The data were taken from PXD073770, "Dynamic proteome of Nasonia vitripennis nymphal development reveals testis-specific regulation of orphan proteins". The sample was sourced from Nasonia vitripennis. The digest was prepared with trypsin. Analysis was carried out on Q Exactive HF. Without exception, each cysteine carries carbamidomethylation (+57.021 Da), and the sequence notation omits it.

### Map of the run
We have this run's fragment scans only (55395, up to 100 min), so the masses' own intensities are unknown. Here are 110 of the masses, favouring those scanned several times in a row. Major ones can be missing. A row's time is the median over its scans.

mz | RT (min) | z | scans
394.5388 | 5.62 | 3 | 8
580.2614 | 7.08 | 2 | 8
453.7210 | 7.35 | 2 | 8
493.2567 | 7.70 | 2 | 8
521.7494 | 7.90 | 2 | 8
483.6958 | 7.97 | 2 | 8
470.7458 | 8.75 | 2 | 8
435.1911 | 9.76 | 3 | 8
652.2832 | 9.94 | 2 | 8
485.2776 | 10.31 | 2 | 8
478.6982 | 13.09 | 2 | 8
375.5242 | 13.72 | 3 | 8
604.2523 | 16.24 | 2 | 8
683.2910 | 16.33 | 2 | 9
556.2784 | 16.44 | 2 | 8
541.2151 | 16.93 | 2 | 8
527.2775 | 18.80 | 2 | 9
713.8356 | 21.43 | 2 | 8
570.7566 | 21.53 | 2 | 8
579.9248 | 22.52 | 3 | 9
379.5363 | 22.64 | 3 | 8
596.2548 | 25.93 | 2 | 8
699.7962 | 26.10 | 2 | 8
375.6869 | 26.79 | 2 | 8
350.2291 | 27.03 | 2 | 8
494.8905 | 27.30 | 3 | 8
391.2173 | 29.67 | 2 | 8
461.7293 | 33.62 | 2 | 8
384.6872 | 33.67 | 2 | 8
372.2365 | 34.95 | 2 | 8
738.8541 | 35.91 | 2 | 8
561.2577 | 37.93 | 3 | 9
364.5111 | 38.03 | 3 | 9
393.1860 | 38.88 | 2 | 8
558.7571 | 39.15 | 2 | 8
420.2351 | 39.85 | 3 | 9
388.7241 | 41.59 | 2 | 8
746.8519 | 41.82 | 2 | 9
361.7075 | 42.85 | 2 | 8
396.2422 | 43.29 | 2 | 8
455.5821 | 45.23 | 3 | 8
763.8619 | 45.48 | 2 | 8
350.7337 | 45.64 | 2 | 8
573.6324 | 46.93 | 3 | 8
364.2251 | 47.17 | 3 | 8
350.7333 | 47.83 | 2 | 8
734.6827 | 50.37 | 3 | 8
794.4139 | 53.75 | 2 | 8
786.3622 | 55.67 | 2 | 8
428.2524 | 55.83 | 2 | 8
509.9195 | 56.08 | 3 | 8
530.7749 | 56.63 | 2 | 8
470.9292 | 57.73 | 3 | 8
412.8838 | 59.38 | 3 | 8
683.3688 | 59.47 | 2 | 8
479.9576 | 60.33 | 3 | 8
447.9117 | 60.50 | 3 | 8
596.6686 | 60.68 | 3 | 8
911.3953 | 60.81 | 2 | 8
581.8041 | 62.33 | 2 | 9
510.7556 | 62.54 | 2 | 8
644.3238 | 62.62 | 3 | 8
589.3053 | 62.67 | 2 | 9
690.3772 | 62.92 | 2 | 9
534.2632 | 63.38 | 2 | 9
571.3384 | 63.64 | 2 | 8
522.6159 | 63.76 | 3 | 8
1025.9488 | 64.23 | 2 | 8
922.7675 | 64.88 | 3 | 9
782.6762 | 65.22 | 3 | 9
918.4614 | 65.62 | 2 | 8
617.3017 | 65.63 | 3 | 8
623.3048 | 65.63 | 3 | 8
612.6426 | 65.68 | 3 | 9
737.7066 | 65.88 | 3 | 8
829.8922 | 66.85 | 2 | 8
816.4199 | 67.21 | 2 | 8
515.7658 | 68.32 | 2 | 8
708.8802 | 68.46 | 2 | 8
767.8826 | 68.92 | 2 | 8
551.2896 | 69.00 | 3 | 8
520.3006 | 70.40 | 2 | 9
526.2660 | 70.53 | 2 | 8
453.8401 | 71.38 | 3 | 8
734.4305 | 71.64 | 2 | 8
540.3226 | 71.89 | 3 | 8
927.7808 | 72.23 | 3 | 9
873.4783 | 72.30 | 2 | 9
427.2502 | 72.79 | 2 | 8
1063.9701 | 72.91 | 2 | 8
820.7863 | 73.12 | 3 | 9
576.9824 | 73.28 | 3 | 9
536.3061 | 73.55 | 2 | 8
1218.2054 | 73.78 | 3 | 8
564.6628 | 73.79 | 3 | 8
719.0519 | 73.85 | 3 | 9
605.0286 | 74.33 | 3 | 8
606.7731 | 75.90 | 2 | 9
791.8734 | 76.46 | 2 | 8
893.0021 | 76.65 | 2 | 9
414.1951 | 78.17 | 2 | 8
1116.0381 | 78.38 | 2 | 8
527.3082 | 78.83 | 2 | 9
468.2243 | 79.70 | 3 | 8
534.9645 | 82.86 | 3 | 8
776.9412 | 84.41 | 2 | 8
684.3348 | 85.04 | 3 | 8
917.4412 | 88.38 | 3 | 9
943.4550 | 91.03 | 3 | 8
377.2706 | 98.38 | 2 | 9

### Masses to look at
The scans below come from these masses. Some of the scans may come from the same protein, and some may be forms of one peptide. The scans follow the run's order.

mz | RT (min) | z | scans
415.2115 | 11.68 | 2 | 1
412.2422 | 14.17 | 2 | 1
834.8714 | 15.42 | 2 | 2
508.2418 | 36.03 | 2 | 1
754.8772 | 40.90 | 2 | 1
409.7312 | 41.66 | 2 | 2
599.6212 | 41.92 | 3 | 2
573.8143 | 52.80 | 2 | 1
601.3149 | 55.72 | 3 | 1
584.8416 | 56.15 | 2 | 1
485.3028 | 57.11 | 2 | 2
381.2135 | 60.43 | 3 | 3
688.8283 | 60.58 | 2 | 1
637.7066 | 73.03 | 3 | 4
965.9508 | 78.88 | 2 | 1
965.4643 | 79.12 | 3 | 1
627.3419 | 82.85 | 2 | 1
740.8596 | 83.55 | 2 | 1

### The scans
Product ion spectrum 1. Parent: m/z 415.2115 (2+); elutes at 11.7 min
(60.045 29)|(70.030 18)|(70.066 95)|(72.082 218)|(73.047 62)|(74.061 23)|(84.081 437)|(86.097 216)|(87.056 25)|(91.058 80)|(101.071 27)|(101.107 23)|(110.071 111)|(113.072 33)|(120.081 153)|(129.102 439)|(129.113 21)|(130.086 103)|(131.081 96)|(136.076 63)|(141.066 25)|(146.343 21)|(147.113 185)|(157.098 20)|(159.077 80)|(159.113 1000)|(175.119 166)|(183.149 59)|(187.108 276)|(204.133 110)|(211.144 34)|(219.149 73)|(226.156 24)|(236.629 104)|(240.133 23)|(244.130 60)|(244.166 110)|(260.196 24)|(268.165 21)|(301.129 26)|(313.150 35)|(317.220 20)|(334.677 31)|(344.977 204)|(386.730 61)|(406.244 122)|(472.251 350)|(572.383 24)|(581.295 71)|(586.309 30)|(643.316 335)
Match: SVGNPAER, 0.85
Annotated peaks:
ion	m/z
a2	159.113
internal-VG-CO	129.102
y4	472.251
y6	643.316
b2	187.108
V immonium	72.082
y1	175.119
y4^2	236.629
P immonium	70.066
b3	244.130
a1	60.045
N immonium	87.056
R immonium	129.113
internal-VG	157.098

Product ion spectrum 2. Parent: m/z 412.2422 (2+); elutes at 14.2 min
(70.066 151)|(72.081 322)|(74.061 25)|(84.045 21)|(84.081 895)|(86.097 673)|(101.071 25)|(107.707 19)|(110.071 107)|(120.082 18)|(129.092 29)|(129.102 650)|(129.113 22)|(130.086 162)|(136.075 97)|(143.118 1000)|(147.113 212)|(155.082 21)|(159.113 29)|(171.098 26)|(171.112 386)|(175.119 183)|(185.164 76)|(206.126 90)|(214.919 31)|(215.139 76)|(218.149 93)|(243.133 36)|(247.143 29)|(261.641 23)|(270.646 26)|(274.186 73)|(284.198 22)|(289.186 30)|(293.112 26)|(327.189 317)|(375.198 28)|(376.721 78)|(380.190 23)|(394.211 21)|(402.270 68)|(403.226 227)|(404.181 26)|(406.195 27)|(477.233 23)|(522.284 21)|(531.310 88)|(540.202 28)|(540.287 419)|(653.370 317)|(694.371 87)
Match: KYELAAK picked at isotope +1, 0.95
Annotated peaks:
ion	m/z
K-NH3 immonium	84.081
L/I immonium	86.097
y1-H2O	129.102
precursor-NH3^2	403.226
y1	147.113
y1-NH3	130.086
Y immonium	136.075
y2	218.149
y5	531.310
y6	694.371
y4	402.270
y3	289.186
internal-YEL	406.195
b3-NH3	404.181
internal-YELA	477.233
E-H2O immonium	84.045

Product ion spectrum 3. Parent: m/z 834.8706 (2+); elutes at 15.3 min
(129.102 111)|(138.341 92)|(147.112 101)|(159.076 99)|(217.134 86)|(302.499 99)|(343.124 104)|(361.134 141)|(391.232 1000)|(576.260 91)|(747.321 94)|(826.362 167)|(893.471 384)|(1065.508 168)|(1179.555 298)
Match: TGSDENGDGTESKPFK, 0.90
Annotated peaks:
ion	m/z
y3	391.232
y8	893.471
y11	1179.555
y10	1065.508
precursor-NH3^2	826.362
b4	361.134
y1-H2O	129.102
b4-H2O	343.124
y1	147.112
b2	159.076
y14-NH3^2	747.321

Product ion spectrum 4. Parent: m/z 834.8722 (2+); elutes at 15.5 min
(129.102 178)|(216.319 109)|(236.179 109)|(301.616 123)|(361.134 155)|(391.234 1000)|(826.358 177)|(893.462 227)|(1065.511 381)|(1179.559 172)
The same precursor as scan 3 and at about the same time. Recurring here: that scan's b4, y3, y8, y10 and y11.
Match: TGSDENGDGTESKPFK, 0.90
Annotated peaks:
ion	m/z
y3	391.234
y10	1065.511
y8	893.462
y1-H2O	129.102
precursor-NH3^2	826.358
y11	1179.559
b4	361.134

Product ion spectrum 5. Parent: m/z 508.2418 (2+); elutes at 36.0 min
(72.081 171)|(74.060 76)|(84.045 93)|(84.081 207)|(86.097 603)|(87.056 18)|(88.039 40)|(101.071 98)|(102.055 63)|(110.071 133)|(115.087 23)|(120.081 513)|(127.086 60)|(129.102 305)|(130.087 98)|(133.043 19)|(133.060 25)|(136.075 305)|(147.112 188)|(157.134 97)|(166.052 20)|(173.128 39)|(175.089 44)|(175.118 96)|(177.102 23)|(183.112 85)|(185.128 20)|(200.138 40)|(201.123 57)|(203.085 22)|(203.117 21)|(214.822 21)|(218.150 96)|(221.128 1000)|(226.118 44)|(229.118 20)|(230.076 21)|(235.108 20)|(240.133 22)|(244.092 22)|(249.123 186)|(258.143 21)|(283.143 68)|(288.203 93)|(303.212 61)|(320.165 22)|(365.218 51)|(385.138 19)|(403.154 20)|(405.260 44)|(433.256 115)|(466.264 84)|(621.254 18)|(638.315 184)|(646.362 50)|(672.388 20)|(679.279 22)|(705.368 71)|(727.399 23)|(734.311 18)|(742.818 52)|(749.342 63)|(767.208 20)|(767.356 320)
Match: TFEGDTFAK, 0.99
Annotated peaks:
ion	m/z
a2	221.128
F immonium	120.081
y7	767.356
y1-H2O	129.102
K-NH3 immonium	84.081
y1	147.112
b2	249.123
y6	638.315
y1-NH3	130.087
y2	218.150
E-H2O immonium	84.045
y4	466.264
a1	74.060
E immonium	102.055
y7-H2O	749.342
y2-NH3	201.123
y3	365.218
y2-H2O	200.138
D immonium	88.039

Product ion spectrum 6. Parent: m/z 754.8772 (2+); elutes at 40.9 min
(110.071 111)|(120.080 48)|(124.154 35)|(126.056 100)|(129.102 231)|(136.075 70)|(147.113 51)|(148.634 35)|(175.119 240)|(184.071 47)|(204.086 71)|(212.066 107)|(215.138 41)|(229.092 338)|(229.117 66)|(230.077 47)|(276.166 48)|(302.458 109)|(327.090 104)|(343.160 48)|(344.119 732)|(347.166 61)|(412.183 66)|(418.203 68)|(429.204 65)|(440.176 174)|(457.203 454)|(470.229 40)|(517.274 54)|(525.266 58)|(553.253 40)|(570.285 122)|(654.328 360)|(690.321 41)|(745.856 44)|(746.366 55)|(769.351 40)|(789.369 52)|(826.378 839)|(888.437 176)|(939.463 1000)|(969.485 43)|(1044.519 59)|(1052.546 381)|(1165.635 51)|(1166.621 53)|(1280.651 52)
Match: NNDLIIGDHVAGDR, 0.99
Annotated peaks:
ion	m/z
y9	939.463
y8	826.378
b3	344.119
b4	457.203
y10	1052.546
y6	654.328
b2	229.092
y1	175.119
b4-NH3	440.176
b5	570.285
H immonium	110.071
b2-NH3	212.066
b3-NH3	327.090
y4	418.203
internal-DL	229.117
a4	429.204
y3	347.166
precursor-NH3^2	746.366
y5	517.274
y12	1280.651
y11	1165.635
internal-NDL	343.160
internal-ND	230.077
y9^2	470.229
y7	769.351
b5-NH3	553.253

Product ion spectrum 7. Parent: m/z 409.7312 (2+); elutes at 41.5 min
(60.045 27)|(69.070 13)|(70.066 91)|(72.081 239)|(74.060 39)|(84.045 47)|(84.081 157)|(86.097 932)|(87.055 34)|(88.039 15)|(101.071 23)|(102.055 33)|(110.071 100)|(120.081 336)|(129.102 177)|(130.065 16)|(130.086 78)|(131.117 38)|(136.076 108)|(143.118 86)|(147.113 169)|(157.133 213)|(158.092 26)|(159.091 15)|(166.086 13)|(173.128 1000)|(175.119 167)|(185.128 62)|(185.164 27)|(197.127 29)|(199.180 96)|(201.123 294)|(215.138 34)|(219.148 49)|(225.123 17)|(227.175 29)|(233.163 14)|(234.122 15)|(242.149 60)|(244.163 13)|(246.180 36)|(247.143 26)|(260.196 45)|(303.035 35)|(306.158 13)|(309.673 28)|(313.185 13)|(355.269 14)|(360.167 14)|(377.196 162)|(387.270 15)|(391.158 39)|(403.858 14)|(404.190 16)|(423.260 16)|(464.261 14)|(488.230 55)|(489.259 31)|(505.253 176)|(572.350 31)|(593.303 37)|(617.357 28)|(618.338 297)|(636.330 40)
Match: SILQAMR, 0.99
Annotated peaks:
ion	m/z
a2	173.128
L/I immonium	86.097
y5	618.338
b2	201.123
y4	505.253
y1	175.119
y3	377.196
internal-IL-CO	199.180
internal-LQ	242.149
y4-NH3	488.230
Q-NH3 immonium	84.045
internal-IL	227.175
y5^2	309.673
a1	60.045
y1-NH3	158.092
Q immonium	101.071
y3-NH3	360.167
internal-LQA	313.185
y2	306.158

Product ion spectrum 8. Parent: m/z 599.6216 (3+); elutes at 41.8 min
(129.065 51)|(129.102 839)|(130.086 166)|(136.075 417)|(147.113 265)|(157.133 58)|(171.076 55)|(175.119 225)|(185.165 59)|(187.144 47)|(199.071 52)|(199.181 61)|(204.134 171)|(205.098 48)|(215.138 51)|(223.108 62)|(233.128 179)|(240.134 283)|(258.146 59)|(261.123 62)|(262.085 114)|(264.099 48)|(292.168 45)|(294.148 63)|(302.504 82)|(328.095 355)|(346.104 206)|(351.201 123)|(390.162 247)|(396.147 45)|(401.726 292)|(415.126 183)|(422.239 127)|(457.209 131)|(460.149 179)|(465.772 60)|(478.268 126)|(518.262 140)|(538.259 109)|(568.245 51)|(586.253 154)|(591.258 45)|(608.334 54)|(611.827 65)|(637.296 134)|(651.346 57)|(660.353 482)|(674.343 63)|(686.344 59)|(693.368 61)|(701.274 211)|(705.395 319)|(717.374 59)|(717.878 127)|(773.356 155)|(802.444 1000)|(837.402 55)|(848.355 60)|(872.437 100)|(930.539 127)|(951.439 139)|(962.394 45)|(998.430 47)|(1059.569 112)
Match: ESM[Oxidation]NPYEKPPSVAFGK, 0.99
Annotated peaks:
ion	m/z
y8	802.444
y1-H2O	129.102
y12^2	660.353
Y immonium	136.075
y7	705.395
y8^2	401.726
internal-EK-H2O	240.134
y1	147.113
internal-PYE	390.162
b3-H2O	346.104
internal-PY-CO	233.128
b4-H2O	460.149
y2	204.134
y1-NH3	130.086
b10-H2O^2	586.253
internal-PYEK	518.262
y9	930.539
y4	422.239
y3	351.201
internal-M[Oxidation]N	262.085
y11^2	611.827
internal-PY	261.123
y9^2	465.772
internal-EK	258.146
y13^2	717.374
y12-H2O^2	651.346
y6	608.334
b2-H2O	199.071
internal-FG	205.098

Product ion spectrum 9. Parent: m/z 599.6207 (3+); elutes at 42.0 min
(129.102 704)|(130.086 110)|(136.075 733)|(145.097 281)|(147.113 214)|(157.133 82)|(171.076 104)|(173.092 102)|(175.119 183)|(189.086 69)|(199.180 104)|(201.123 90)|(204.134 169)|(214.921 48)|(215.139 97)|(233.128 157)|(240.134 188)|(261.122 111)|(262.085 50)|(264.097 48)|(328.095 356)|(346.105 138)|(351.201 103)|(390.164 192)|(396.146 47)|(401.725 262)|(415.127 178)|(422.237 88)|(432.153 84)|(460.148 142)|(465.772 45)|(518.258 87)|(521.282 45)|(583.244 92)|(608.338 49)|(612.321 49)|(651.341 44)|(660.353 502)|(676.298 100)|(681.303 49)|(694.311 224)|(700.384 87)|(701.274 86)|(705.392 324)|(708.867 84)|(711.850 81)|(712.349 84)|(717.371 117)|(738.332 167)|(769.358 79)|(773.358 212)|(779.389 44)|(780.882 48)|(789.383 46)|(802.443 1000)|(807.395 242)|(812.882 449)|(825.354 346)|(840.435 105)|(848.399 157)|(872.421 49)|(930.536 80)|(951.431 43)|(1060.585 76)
Same precursor as scan 8 and at about the same time. Shared peaks include that scan's y6, y7, y8, y8^2, y9, y9^2, y12^2 and y13^2.
Match: ESM[Oxidation]NPYEKPPSVAFGK, 0.99
Annotated peaks:
ion	m/z
y8	802.443
Y immonium	136.075
y1-H2O	129.102
y12^2	660.353
y7	705.392
y8^2	401.725
y1	147.113
internal-PYE	390.164
y2	204.134
internal-PY-CO	233.128
b4-H2O	460.148
b3-H2O	346.105
y13^2	717.371
internal-PY	261.122
y1-NH3	130.086
y3	351.201
y4	422.237
internal-PYEK	518.258
y9	930.536
a2	189.086
internal-M[Oxidation]N	262.085
y6	608.338
y9^2	465.772
y12-H2O^2	651.341

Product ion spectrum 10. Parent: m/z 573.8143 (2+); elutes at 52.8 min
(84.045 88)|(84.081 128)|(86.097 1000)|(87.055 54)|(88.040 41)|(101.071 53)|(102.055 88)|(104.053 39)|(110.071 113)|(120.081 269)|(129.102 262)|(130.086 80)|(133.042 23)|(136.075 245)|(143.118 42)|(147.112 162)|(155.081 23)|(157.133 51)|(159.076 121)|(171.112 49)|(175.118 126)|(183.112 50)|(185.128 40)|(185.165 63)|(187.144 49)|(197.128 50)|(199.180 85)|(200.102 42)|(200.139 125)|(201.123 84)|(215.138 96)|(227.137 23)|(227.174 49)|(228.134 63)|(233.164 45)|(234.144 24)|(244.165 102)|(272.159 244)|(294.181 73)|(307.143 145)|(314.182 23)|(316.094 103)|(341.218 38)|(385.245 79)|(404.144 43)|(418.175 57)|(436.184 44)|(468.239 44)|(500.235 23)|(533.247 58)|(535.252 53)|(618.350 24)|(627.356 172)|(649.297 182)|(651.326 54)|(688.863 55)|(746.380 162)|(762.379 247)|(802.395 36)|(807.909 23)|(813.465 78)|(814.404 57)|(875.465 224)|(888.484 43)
Match: TGILINVECK, 0.99
Annotated peaks:
ion	m/z
L/I immonium	86.097
y1-H2O	129.102
y6	762.379
b3	272.159
y7	875.465
y5	649.297
y1	147.112
y2	307.143
K-NH3 immonium	84.081
internal-IN-CO	200.139
b2	159.076
a3	244.165
E-H2O immonium	84.045
E immonium	102.055
internal-IL-CO	199.180
y1-NH3	130.086
b4	385.245
internal-IN	228.134
y3-H2O	418.175
N immonium	87.055
y4	535.252
internal-GI	171.112
internal-IL	227.174
y3	436.184
internal-GI-CO	143.118
internal-LIN	341.218
C(cam) immonium	133.042

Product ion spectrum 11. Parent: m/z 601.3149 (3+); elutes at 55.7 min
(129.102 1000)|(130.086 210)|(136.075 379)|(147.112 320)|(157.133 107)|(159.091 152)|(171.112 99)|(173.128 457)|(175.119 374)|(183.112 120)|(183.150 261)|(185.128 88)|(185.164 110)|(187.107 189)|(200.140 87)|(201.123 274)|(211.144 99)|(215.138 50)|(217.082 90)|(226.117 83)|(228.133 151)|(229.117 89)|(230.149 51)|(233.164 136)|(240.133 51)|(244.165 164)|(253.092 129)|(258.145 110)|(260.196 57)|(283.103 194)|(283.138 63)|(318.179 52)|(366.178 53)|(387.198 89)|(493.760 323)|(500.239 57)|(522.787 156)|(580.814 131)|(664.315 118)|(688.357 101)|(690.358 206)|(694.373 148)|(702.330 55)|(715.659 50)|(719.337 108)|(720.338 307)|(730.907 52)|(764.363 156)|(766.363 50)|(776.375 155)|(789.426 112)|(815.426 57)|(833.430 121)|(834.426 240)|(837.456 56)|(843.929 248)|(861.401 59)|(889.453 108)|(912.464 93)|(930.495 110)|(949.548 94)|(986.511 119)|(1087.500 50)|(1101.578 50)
Match: EGNISELKADVDGVVQK picked at isotope +1, 0.60 or SEEIERLILNNENTK, 0.15
Annotated peaks under the best match:
ion	m/z
y1-H2O	129.102
y1	147.112
y1-NH3	130.086
b3-H2O	283.103
y13^2	694.373
y2-NH3	258.145
y9	930.495
y9-H2O	912.464

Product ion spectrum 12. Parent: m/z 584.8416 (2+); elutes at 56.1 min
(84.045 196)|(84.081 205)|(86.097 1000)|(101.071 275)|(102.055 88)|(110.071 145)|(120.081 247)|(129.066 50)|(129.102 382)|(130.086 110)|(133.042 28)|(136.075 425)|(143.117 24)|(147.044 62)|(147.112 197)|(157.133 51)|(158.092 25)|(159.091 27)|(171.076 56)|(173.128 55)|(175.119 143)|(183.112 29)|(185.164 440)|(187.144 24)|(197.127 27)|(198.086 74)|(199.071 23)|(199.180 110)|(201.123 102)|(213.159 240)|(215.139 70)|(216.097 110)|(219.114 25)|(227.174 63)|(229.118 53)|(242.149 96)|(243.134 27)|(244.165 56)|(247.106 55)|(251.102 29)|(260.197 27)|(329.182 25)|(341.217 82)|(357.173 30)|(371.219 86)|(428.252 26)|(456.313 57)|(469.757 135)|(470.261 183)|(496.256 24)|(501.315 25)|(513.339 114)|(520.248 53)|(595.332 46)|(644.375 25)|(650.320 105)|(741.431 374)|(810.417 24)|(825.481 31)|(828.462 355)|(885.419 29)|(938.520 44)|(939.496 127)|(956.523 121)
Match: VLQSPMGPLVK, 0.99
Annotated peaks:
ion	m/z
L/I immonium	86.097
a2	185.164
y1-H2O	129.102
y7	741.431
y8	828.462
Q immonium	101.071
b2	213.159
K-NH3 immonium	84.081
y1	147.112
Q-NH3 immonium	84.045
y9-H2O^2	469.757
y9-NH3	939.496
y9	956.523
y5	513.339
internal-QS	216.097
y1-NH3	130.086
internal-LQ	242.149
y7^2	371.219
b3	341.217
internal-QS-H2O	198.086
y4	456.313
y9-H2O	938.520
b4	428.252
y6	644.375
internal-LQS	329.182
b8	810.417
internal-PMGPL	496.256

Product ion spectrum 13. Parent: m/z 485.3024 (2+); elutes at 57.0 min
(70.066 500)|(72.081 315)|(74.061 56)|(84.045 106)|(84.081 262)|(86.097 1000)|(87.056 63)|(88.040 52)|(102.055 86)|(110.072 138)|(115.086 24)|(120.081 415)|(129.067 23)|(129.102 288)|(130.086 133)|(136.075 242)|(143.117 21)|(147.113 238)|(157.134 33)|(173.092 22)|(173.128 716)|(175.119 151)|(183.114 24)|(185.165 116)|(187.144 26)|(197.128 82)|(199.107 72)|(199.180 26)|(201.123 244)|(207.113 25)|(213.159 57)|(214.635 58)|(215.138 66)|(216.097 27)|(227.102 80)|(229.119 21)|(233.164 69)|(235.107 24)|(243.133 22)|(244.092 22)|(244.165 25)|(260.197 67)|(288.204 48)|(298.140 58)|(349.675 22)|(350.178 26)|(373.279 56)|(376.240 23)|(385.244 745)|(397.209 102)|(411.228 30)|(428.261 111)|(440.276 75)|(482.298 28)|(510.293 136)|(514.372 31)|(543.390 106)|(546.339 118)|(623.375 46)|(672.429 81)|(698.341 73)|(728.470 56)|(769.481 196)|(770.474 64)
Match: SLPEAVLIK, 0.99
Annotated peaks:
ion	m/z
L/I immonium	86.097
y7^2	385.244
a2	173.128
P immonium	70.066
V immonium	72.081
y1-H2O	129.102
K-NH3 immonium	84.081
b2	201.123
y1	147.113
y7	769.481
internal-PEAVL	510.293
y1-NH3	130.086
internal-VL-CO	185.165
y5	543.390
E-H2O immonium	84.045
internal-PEAV	397.209
E immonium	102.055
y6	672.429
internal-PE	227.102
internal-PE-CO	199.107
y2	260.197
internal-PEA	298.140
internal-VL	213.159
y3	373.279
internal-PEAVLI	623.375
b2-H2O	183.114
y7-H2O^2	376.240

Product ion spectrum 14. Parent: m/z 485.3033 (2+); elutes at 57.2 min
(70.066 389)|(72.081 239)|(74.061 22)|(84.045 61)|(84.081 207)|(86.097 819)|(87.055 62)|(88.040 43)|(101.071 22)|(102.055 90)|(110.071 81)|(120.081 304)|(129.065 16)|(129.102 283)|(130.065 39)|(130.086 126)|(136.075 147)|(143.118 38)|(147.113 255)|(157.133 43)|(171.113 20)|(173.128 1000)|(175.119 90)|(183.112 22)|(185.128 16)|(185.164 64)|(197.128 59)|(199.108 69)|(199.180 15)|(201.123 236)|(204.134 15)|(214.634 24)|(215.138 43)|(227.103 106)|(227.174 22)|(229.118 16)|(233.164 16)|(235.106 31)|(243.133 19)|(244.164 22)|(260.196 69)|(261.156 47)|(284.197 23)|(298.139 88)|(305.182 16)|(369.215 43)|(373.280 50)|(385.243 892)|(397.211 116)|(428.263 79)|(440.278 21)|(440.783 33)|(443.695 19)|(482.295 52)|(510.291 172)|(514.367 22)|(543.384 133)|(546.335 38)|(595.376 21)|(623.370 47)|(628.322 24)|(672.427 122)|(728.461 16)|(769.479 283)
The same precursor as scan 13 and at about the same time. Shared peaks include scan 13's b2, y1, y2, y3, y5, y6, y7 and y7^2.
Match: SLPEAVLIK, 0.99
Annotated peaks:
ion	m/z
a2	173.128
y7^2	385.243
L/I immonium	86.097
P immonium	70.066
y7	769.479
y1-H2O	129.102
y1	147.113
V immonium	72.081
b2	201.123
K-NH3 immonium	84.081
internal-PEAVL	510.291
y5	543.384
y1-NH3	130.086
y6	672.427
internal-PE	227.103
E immonium	102.055
internal-PEA	298.139
y2	260.196
internal-PE-CO	199.108
E-H2O immonium	84.045
y3	373.280
internal-PEAVLI	623.370
internal-AV-CO	143.118
internal-AVL	284.197
b2-H2O	183.112
internal-LI	227.174
internal-AV	171.113
internal-LI-CO	199.180

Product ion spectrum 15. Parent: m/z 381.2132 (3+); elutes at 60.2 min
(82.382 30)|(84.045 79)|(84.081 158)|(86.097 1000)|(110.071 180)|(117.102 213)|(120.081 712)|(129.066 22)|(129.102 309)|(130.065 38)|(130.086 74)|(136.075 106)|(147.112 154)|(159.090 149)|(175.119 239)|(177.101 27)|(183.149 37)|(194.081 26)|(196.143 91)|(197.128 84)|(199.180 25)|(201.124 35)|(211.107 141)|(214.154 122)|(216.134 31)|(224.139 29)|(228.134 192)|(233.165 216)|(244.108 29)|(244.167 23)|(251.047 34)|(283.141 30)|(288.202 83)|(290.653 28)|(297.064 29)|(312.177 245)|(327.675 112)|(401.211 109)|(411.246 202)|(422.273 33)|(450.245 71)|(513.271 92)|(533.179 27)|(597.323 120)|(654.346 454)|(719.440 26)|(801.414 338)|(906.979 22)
Match: VQIFGWVHR, 0.99
Annotated peaks:
ion	m/z
L/I immonium	86.097
F immonium	120.081
y5	654.346
y6	801.414
y2	312.177
y1	175.119
y3	411.246
b2	228.134
H immonium	110.071
W immonium	159.090
b2-NH3	211.107
y4	597.323
y5^2	327.675
y6^2	401.211
y8-NH3^2	513.271
Q-NH3 immonium	84.045
internal-GW	244.108
y4-NH3^2	290.653

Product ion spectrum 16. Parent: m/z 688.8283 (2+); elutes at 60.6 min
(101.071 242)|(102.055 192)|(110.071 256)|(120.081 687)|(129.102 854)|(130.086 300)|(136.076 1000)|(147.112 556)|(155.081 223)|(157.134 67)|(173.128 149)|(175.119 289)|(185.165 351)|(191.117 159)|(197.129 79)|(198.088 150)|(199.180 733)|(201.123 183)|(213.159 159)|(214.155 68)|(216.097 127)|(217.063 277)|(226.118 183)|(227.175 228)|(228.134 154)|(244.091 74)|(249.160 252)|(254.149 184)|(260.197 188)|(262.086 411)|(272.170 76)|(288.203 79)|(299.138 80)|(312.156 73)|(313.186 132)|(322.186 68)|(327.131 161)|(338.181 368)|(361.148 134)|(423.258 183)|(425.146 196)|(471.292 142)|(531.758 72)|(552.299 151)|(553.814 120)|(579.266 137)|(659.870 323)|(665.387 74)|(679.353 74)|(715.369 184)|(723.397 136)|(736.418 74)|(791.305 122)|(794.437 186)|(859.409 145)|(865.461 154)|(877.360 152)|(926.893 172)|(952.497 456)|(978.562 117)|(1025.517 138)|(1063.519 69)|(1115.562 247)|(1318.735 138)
Match: M[Oxidation]NYSEAIEYLK, 0.90
Annotated peaks:
ion	m/z
Y immonium	136.076
y1-H2O	129.102
y1	147.112
y8	952.497
b2	262.086
y1-NH3	130.086
y9	1115.562
b3	425.146
E immonium	102.055
y2	260.197
y3	423.258
y7	865.461
y4	552.299
b2-CH4SO	198.088
b3-CH4SO	361.148
y5	665.387
y6	736.418

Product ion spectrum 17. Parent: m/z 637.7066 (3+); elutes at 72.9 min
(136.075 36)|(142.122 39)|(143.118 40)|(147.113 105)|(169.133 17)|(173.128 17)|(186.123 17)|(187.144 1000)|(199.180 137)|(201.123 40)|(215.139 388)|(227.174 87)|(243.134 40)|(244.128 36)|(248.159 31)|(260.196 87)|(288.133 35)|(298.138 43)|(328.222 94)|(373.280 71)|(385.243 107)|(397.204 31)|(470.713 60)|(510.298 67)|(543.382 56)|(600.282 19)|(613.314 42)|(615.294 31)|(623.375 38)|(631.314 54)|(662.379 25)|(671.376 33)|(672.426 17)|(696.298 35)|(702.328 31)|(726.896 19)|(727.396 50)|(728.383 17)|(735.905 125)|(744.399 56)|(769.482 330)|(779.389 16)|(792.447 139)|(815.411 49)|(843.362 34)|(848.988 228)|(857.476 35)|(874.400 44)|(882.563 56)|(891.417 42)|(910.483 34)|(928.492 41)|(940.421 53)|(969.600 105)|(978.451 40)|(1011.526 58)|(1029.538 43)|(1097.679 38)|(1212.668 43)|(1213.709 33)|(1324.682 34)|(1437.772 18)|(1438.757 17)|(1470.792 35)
Against scan 14, this peptide measures about 941.51 Da heavier. Recurring here: that scan's y1, y2, y3, y5, y6, y7 and y7^2.
Match: TIIIEEDKSLPEAVLIK, 0.99
Annotated peaks:
ion	m/z
y3^2	187.144
b2	215.139
y7	769.482
y15^2	848.988
y14^2	792.447
internal-II-CO	199.180
y13^2	735.905
y7^2	385.243
y9	969.600
y1	147.113
b3	328.222
internal-II	227.174
y2	260.196
y3	373.280
b9-H2O	1011.526
y5	543.382
y8	882.563
y13-NH3^2	727.396
internal-PEA	298.138
b9	1029.538
internal-IE	243.134
internal-SL	201.123
y10	1097.679
internal-PEAVLI	623.375
internal-DK	244.128
y13	1470.792
y12^2	671.376
internal-PEAV	397.204
y12-H2O^2	662.379
y13-H2O^2	726.896
y6	672.426
internal-SL-CO	173.128

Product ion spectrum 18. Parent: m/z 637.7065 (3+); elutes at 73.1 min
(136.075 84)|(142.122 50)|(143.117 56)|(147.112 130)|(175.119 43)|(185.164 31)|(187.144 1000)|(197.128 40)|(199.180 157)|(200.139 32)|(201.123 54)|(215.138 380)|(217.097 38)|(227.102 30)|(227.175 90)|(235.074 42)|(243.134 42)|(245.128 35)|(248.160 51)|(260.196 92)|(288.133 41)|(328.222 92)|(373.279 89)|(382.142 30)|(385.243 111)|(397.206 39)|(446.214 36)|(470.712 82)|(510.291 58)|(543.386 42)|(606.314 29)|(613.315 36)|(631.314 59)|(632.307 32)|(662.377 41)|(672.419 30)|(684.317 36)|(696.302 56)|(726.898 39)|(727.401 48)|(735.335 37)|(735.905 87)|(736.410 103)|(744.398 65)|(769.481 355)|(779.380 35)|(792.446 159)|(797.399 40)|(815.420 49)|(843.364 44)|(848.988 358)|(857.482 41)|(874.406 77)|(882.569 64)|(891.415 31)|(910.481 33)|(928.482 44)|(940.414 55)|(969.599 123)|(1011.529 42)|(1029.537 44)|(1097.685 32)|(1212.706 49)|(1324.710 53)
Same precursor as scan 17 and at about the same time. The peaks in common include scan 17's y7, y7^2, y8, y9, y10, y13^2, y14^2 and y15^2.
Match: TIIIEEDKSLPEAVLIK, 0.99
Annotated peaks:
ion	m/z
y3^2	187.144
b2	215.138
y15^2	848.988
y7	769.481
y14^2	792.446
internal-II-CO	199.180
y1	147.112
y9	969.599
y7^2	385.243
y13^2+i	736.410
b3	328.222
y2	260.196
internal-II	227.175
y3	373.279
y13^2	735.905
y8	882.569
internal-PEAVL	510.291
internal-SL	201.123
y11	1212.706
y13-H2O^2+i	727.401
b9	1029.537
b9-H2O	1011.529
internal-IE	243.134
y5	543.386
y12-H2O^2	662.377
b2-H2O	197.128
internal-PEAV	397.206
y13-H2O^2	726.898
y10	1097.685
internal-PE	227.102

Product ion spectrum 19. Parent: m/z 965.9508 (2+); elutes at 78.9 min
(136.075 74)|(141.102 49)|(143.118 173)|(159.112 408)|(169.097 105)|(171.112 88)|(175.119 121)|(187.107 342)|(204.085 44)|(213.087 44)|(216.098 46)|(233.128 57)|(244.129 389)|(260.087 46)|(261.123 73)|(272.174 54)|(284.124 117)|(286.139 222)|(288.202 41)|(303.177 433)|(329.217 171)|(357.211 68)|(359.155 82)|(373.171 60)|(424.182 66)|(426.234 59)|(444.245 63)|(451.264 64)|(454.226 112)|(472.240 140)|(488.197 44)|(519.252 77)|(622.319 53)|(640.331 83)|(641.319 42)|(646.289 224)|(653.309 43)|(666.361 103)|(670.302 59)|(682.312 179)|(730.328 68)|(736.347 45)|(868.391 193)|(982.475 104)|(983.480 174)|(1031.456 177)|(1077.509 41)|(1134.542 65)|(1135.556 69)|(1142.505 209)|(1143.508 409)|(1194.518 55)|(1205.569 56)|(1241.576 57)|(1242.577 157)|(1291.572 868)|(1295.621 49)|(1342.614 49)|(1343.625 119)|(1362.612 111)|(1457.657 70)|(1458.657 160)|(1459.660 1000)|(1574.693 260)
Match: SVGIDPAPYYWYTDQR, 0.99
Annotated peaks:
ion	m/z
y11	1459.660
y9	1291.572
y2	303.177
a2	159.112
b3	244.129
b2	187.107
y12	1574.693
y9^2	646.289
internal-GID	286.139
y6	868.391
y5	682.312
y7	1031.456
internal-GI-CO	143.118
a4	329.217
b5	472.240
y1	175.119
internal-DPA	284.124
b5-H2O	454.226
y10	1362.612
b2-H2O	169.097
internal-GI	171.112
b7	640.331
y4	519.252
Y immonium	136.075
internal-PY	261.123
b4	357.211
y11^2	730.328
a5	444.245
internal-PY-CO	233.128
y8	1194.518
b7-H2O	622.319
internal-DP	213.087
Likely co-fragmented peptide: VSDGLDTVCGCVSQYLR, 2+, precursor 964.94. Ions: y2 288.202, b4 359.155, y3 451.264, y8 982.475, y9 1142.505, y10 1241.576, y11 1342.614, y12 1457.657

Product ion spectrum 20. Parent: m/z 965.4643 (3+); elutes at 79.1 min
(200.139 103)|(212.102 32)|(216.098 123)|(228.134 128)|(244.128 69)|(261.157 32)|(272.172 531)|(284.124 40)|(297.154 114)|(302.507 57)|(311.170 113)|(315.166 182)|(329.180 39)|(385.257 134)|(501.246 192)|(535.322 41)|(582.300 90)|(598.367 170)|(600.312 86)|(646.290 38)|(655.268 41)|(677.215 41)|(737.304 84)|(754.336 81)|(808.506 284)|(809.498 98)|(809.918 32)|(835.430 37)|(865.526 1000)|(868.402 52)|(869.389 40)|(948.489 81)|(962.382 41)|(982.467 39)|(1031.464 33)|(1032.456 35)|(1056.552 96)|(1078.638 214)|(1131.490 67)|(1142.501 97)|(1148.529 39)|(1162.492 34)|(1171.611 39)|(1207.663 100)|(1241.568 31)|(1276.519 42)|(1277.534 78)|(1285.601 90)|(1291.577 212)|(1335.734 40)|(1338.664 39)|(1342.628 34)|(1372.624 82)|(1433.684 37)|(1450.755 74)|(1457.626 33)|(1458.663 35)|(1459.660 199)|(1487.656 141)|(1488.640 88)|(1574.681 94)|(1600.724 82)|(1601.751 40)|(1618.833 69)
Match: NTVWVSCEGENPADQENVGPINVIPR, 0.99
Annotated peaks:
ion	m/z
y8	865.526
y2	272.172
y7	808.506
y10	1078.638
b4	501.246
b3	315.166
y5	598.367
y3	385.257
internal-IN	228.134
b2	216.098
b3-H2O	297.154
internal-IN-CO	200.139
y11	1207.663
b5-H2O	582.300
b5	600.312
y13	1450.755
y15	1618.833
b11	1276.519
internal-PADQEN	655.268
y12	1335.734
internal-PAD	284.124
b10	1162.492
internal-NP	212.102
y15^2	809.918
Likely co-fragmented peptide: SVGIDPAPYYWYTDQR, 2+, precursor 965.95. Ions: b3 244.128, y7 1031.464, y9 1291.577, y11 1459.660, y12 1574.681

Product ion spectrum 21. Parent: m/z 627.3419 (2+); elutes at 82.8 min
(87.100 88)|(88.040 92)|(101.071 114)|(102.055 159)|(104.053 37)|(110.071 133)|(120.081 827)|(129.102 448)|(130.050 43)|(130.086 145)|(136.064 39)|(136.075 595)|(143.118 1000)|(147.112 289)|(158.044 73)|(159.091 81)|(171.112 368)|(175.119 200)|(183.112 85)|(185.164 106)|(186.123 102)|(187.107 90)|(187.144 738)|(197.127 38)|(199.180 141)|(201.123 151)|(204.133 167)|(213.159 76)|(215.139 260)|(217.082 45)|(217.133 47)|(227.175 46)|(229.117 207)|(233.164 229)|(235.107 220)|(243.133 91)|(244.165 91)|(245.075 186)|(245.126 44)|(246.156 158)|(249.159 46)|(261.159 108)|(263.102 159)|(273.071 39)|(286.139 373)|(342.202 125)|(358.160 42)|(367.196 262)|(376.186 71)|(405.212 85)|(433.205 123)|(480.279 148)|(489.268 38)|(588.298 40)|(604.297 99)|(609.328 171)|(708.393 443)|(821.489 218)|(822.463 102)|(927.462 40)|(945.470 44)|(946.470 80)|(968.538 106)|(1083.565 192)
Match: GIDFIVEIYGK, 0.99
Annotated peaks:
ion	m/z
a2	143.118
F immonium	120.081
Y immonium	136.075
y1-H2O	129.102
y6	708.393
b3	286.139
b2	171.112
y1	147.112
y3	367.196
internal-EI-CO	215.139
internal-FI-CO	233.164
internal-DF-CO	235.107
y7	821.489
internal-ID	229.117
y9	1083.565
y5	609.328
y2	204.133
internal-DF	263.102
E immonium	102.055
internal-ID-CO	201.123
y4	480.279
y1-NH3	130.086
internal-IVE	342.202
b4	433.205
internal-FI	261.159
internal-IV-CO	185.164
y8	968.538
y2-H2O	186.123
D immonium	88.040
internal-EI	243.133
y2-NH3	187.107
a4	405.212
internal-IV	213.159
internal-IDF	376.186
internal-IDFI	489.268

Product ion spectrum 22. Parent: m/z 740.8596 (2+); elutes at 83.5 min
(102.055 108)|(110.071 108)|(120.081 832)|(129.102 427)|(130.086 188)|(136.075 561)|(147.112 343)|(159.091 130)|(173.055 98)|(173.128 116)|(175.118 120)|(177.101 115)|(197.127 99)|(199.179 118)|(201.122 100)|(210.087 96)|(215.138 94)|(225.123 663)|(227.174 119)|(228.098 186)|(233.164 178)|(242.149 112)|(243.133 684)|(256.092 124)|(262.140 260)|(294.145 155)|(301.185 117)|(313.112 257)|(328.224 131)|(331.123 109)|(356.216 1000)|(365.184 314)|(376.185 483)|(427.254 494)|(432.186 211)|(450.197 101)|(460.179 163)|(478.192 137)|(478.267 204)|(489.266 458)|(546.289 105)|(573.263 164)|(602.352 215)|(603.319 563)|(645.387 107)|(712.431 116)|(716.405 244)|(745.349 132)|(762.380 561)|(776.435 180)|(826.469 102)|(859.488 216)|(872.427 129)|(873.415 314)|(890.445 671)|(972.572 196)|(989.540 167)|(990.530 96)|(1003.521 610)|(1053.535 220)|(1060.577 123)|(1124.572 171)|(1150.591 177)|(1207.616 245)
Match: DGTGFLQCILNDK, 0.99
Annotated peaks:
ion	m/z
F immonium	120.081
y7	890.445
y8	1003.521
y6	762.380
y3	376.185
y4	489.266
y1-H2O	129.102
y1	147.112
y7-NH3	873.415
y2	262.140
b4-H2O	313.112
y10	1207.616
y5	602.352
y1-NH3	130.086
y9	1150.591
b6-H2O	573.263
b5-H2O	460.179
b5	478.192
y6-NH3	745.349
y7-H2O	872.427
b3-H2O	256.092
internal-IL	227.174
internal-IL-CO	199.179
internal-LQ	242.149
b4	331.123
a5	450.197
b2	173.055

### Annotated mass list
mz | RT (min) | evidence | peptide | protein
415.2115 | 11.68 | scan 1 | SVGNPAER | Sodium/potassium-transporting ATPase subunit beta-2 (A0A7M7G5J6)
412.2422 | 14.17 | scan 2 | KYELAAK picked at isotope +1 | Asparagine--tRNA ligase, cytoplasmic (A0A7M7Q0Y8)
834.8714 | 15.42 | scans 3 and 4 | TGSDENGDGTESKPFK | Asparagine--tRNA ligase, cytoplasmic (A0A7M7Q0Y8)
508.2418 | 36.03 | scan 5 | TFEGDTFAK | Salivary secreted peptide (A0A7M7G196)
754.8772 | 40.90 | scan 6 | NNDLIIGDHVAGDR | Salivary secreted peptide (A0A7M7G196)
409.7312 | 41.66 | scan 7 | SILQAMR | Asparagine--tRNA ligase, cytoplasmic (A0A7M7Q0Y8)
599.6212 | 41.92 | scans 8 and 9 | ESM[Oxidation]NPYEKPPSVAFGK | Sodium/potassium-transporting ATPase subunit beta-2 (A0A7M7G5J6)
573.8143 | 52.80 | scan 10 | TGILINVECK | Sodium/potassium-transporting ATPase subunit beta-2 (A0A7M7G5J6)
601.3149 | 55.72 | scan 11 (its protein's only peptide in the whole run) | EGNISELKADVDGVVQK picked at isotope +1 (uncertain) | Methylcrotonoyl-CoA carboxylase subunit alpha, mitochondrial (A0A7M7QFS5), if the peptide is right (rests on one peptide)
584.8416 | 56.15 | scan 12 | VLQSPMGPLVK | Asparagine--tRNA ligase, cytoplasmic (A0A7M7Q0Y8)
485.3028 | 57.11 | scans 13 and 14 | SLPEAVLIK | Asparagine--tRNA ligase, cytoplasmic (A0A7M7Q0Y8)
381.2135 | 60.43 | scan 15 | VQIFGWVHR | Asparagine--tRNA ligase, cytoplasmic (A0A7M7Q0Y8)
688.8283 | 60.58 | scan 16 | M[Oxidation]NYSEAIEYLK | Asparagine--tRNA ligase, cytoplasmic (A0A7M7Q0Y8)
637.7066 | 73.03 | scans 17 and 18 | TIIIEEDKSLPEAVLIK | Asparagine--tRNA ligase, cytoplasmic (A0A7M7Q0Y8)
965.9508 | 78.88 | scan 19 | SVGIDPAPYYWYTDQR | Asparagine--tRNA ligase, cytoplasmic (A0A7M7Q0Y8)
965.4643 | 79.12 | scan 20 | NTVWVSCEGENPADQENVGPINVIPR | Sodium/potassium-transporting ATPase subunit beta-2 (A0A7M7G5J6)
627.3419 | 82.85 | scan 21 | GIDFIVEIYGK | Salivary secreted peptide (A0A7M7G196)
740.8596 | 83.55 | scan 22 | DGTGFLQCILNDK | Asparagine--tRNA ligase, cytoplasmic (A0A7M7Q0Y8)

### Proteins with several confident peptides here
- Scans 1, 8, 9, 10 and 20: 4 peptides of Sodium/potassium-transporting ATPase subunit beta-2 (100120574, A0A7M7G5J6). These scans cover residues 13-28, 227-260 and 290-299 of its 323 residues.
- Scans 2, 3, 4, 7, 12, 13, 14, 15, 16, 17, 18, 19 and 22: 10 peptides of Asparagine--tRNA ligase, cytoplasmic (100117945, A0A7M7Q0Y8). These scans cover residues 19-41, 61-67, 107-123, 135-143, 158-170, 372-382, 398-408 and 498-513 of its 555 residues.
- Scans 5, 6 and 21: 3 peptides of Salivary secreted peptide (100117346, A0A7M7G196). These scans cover residues 21-34, 57-65 and 106-116 of its 116 residues.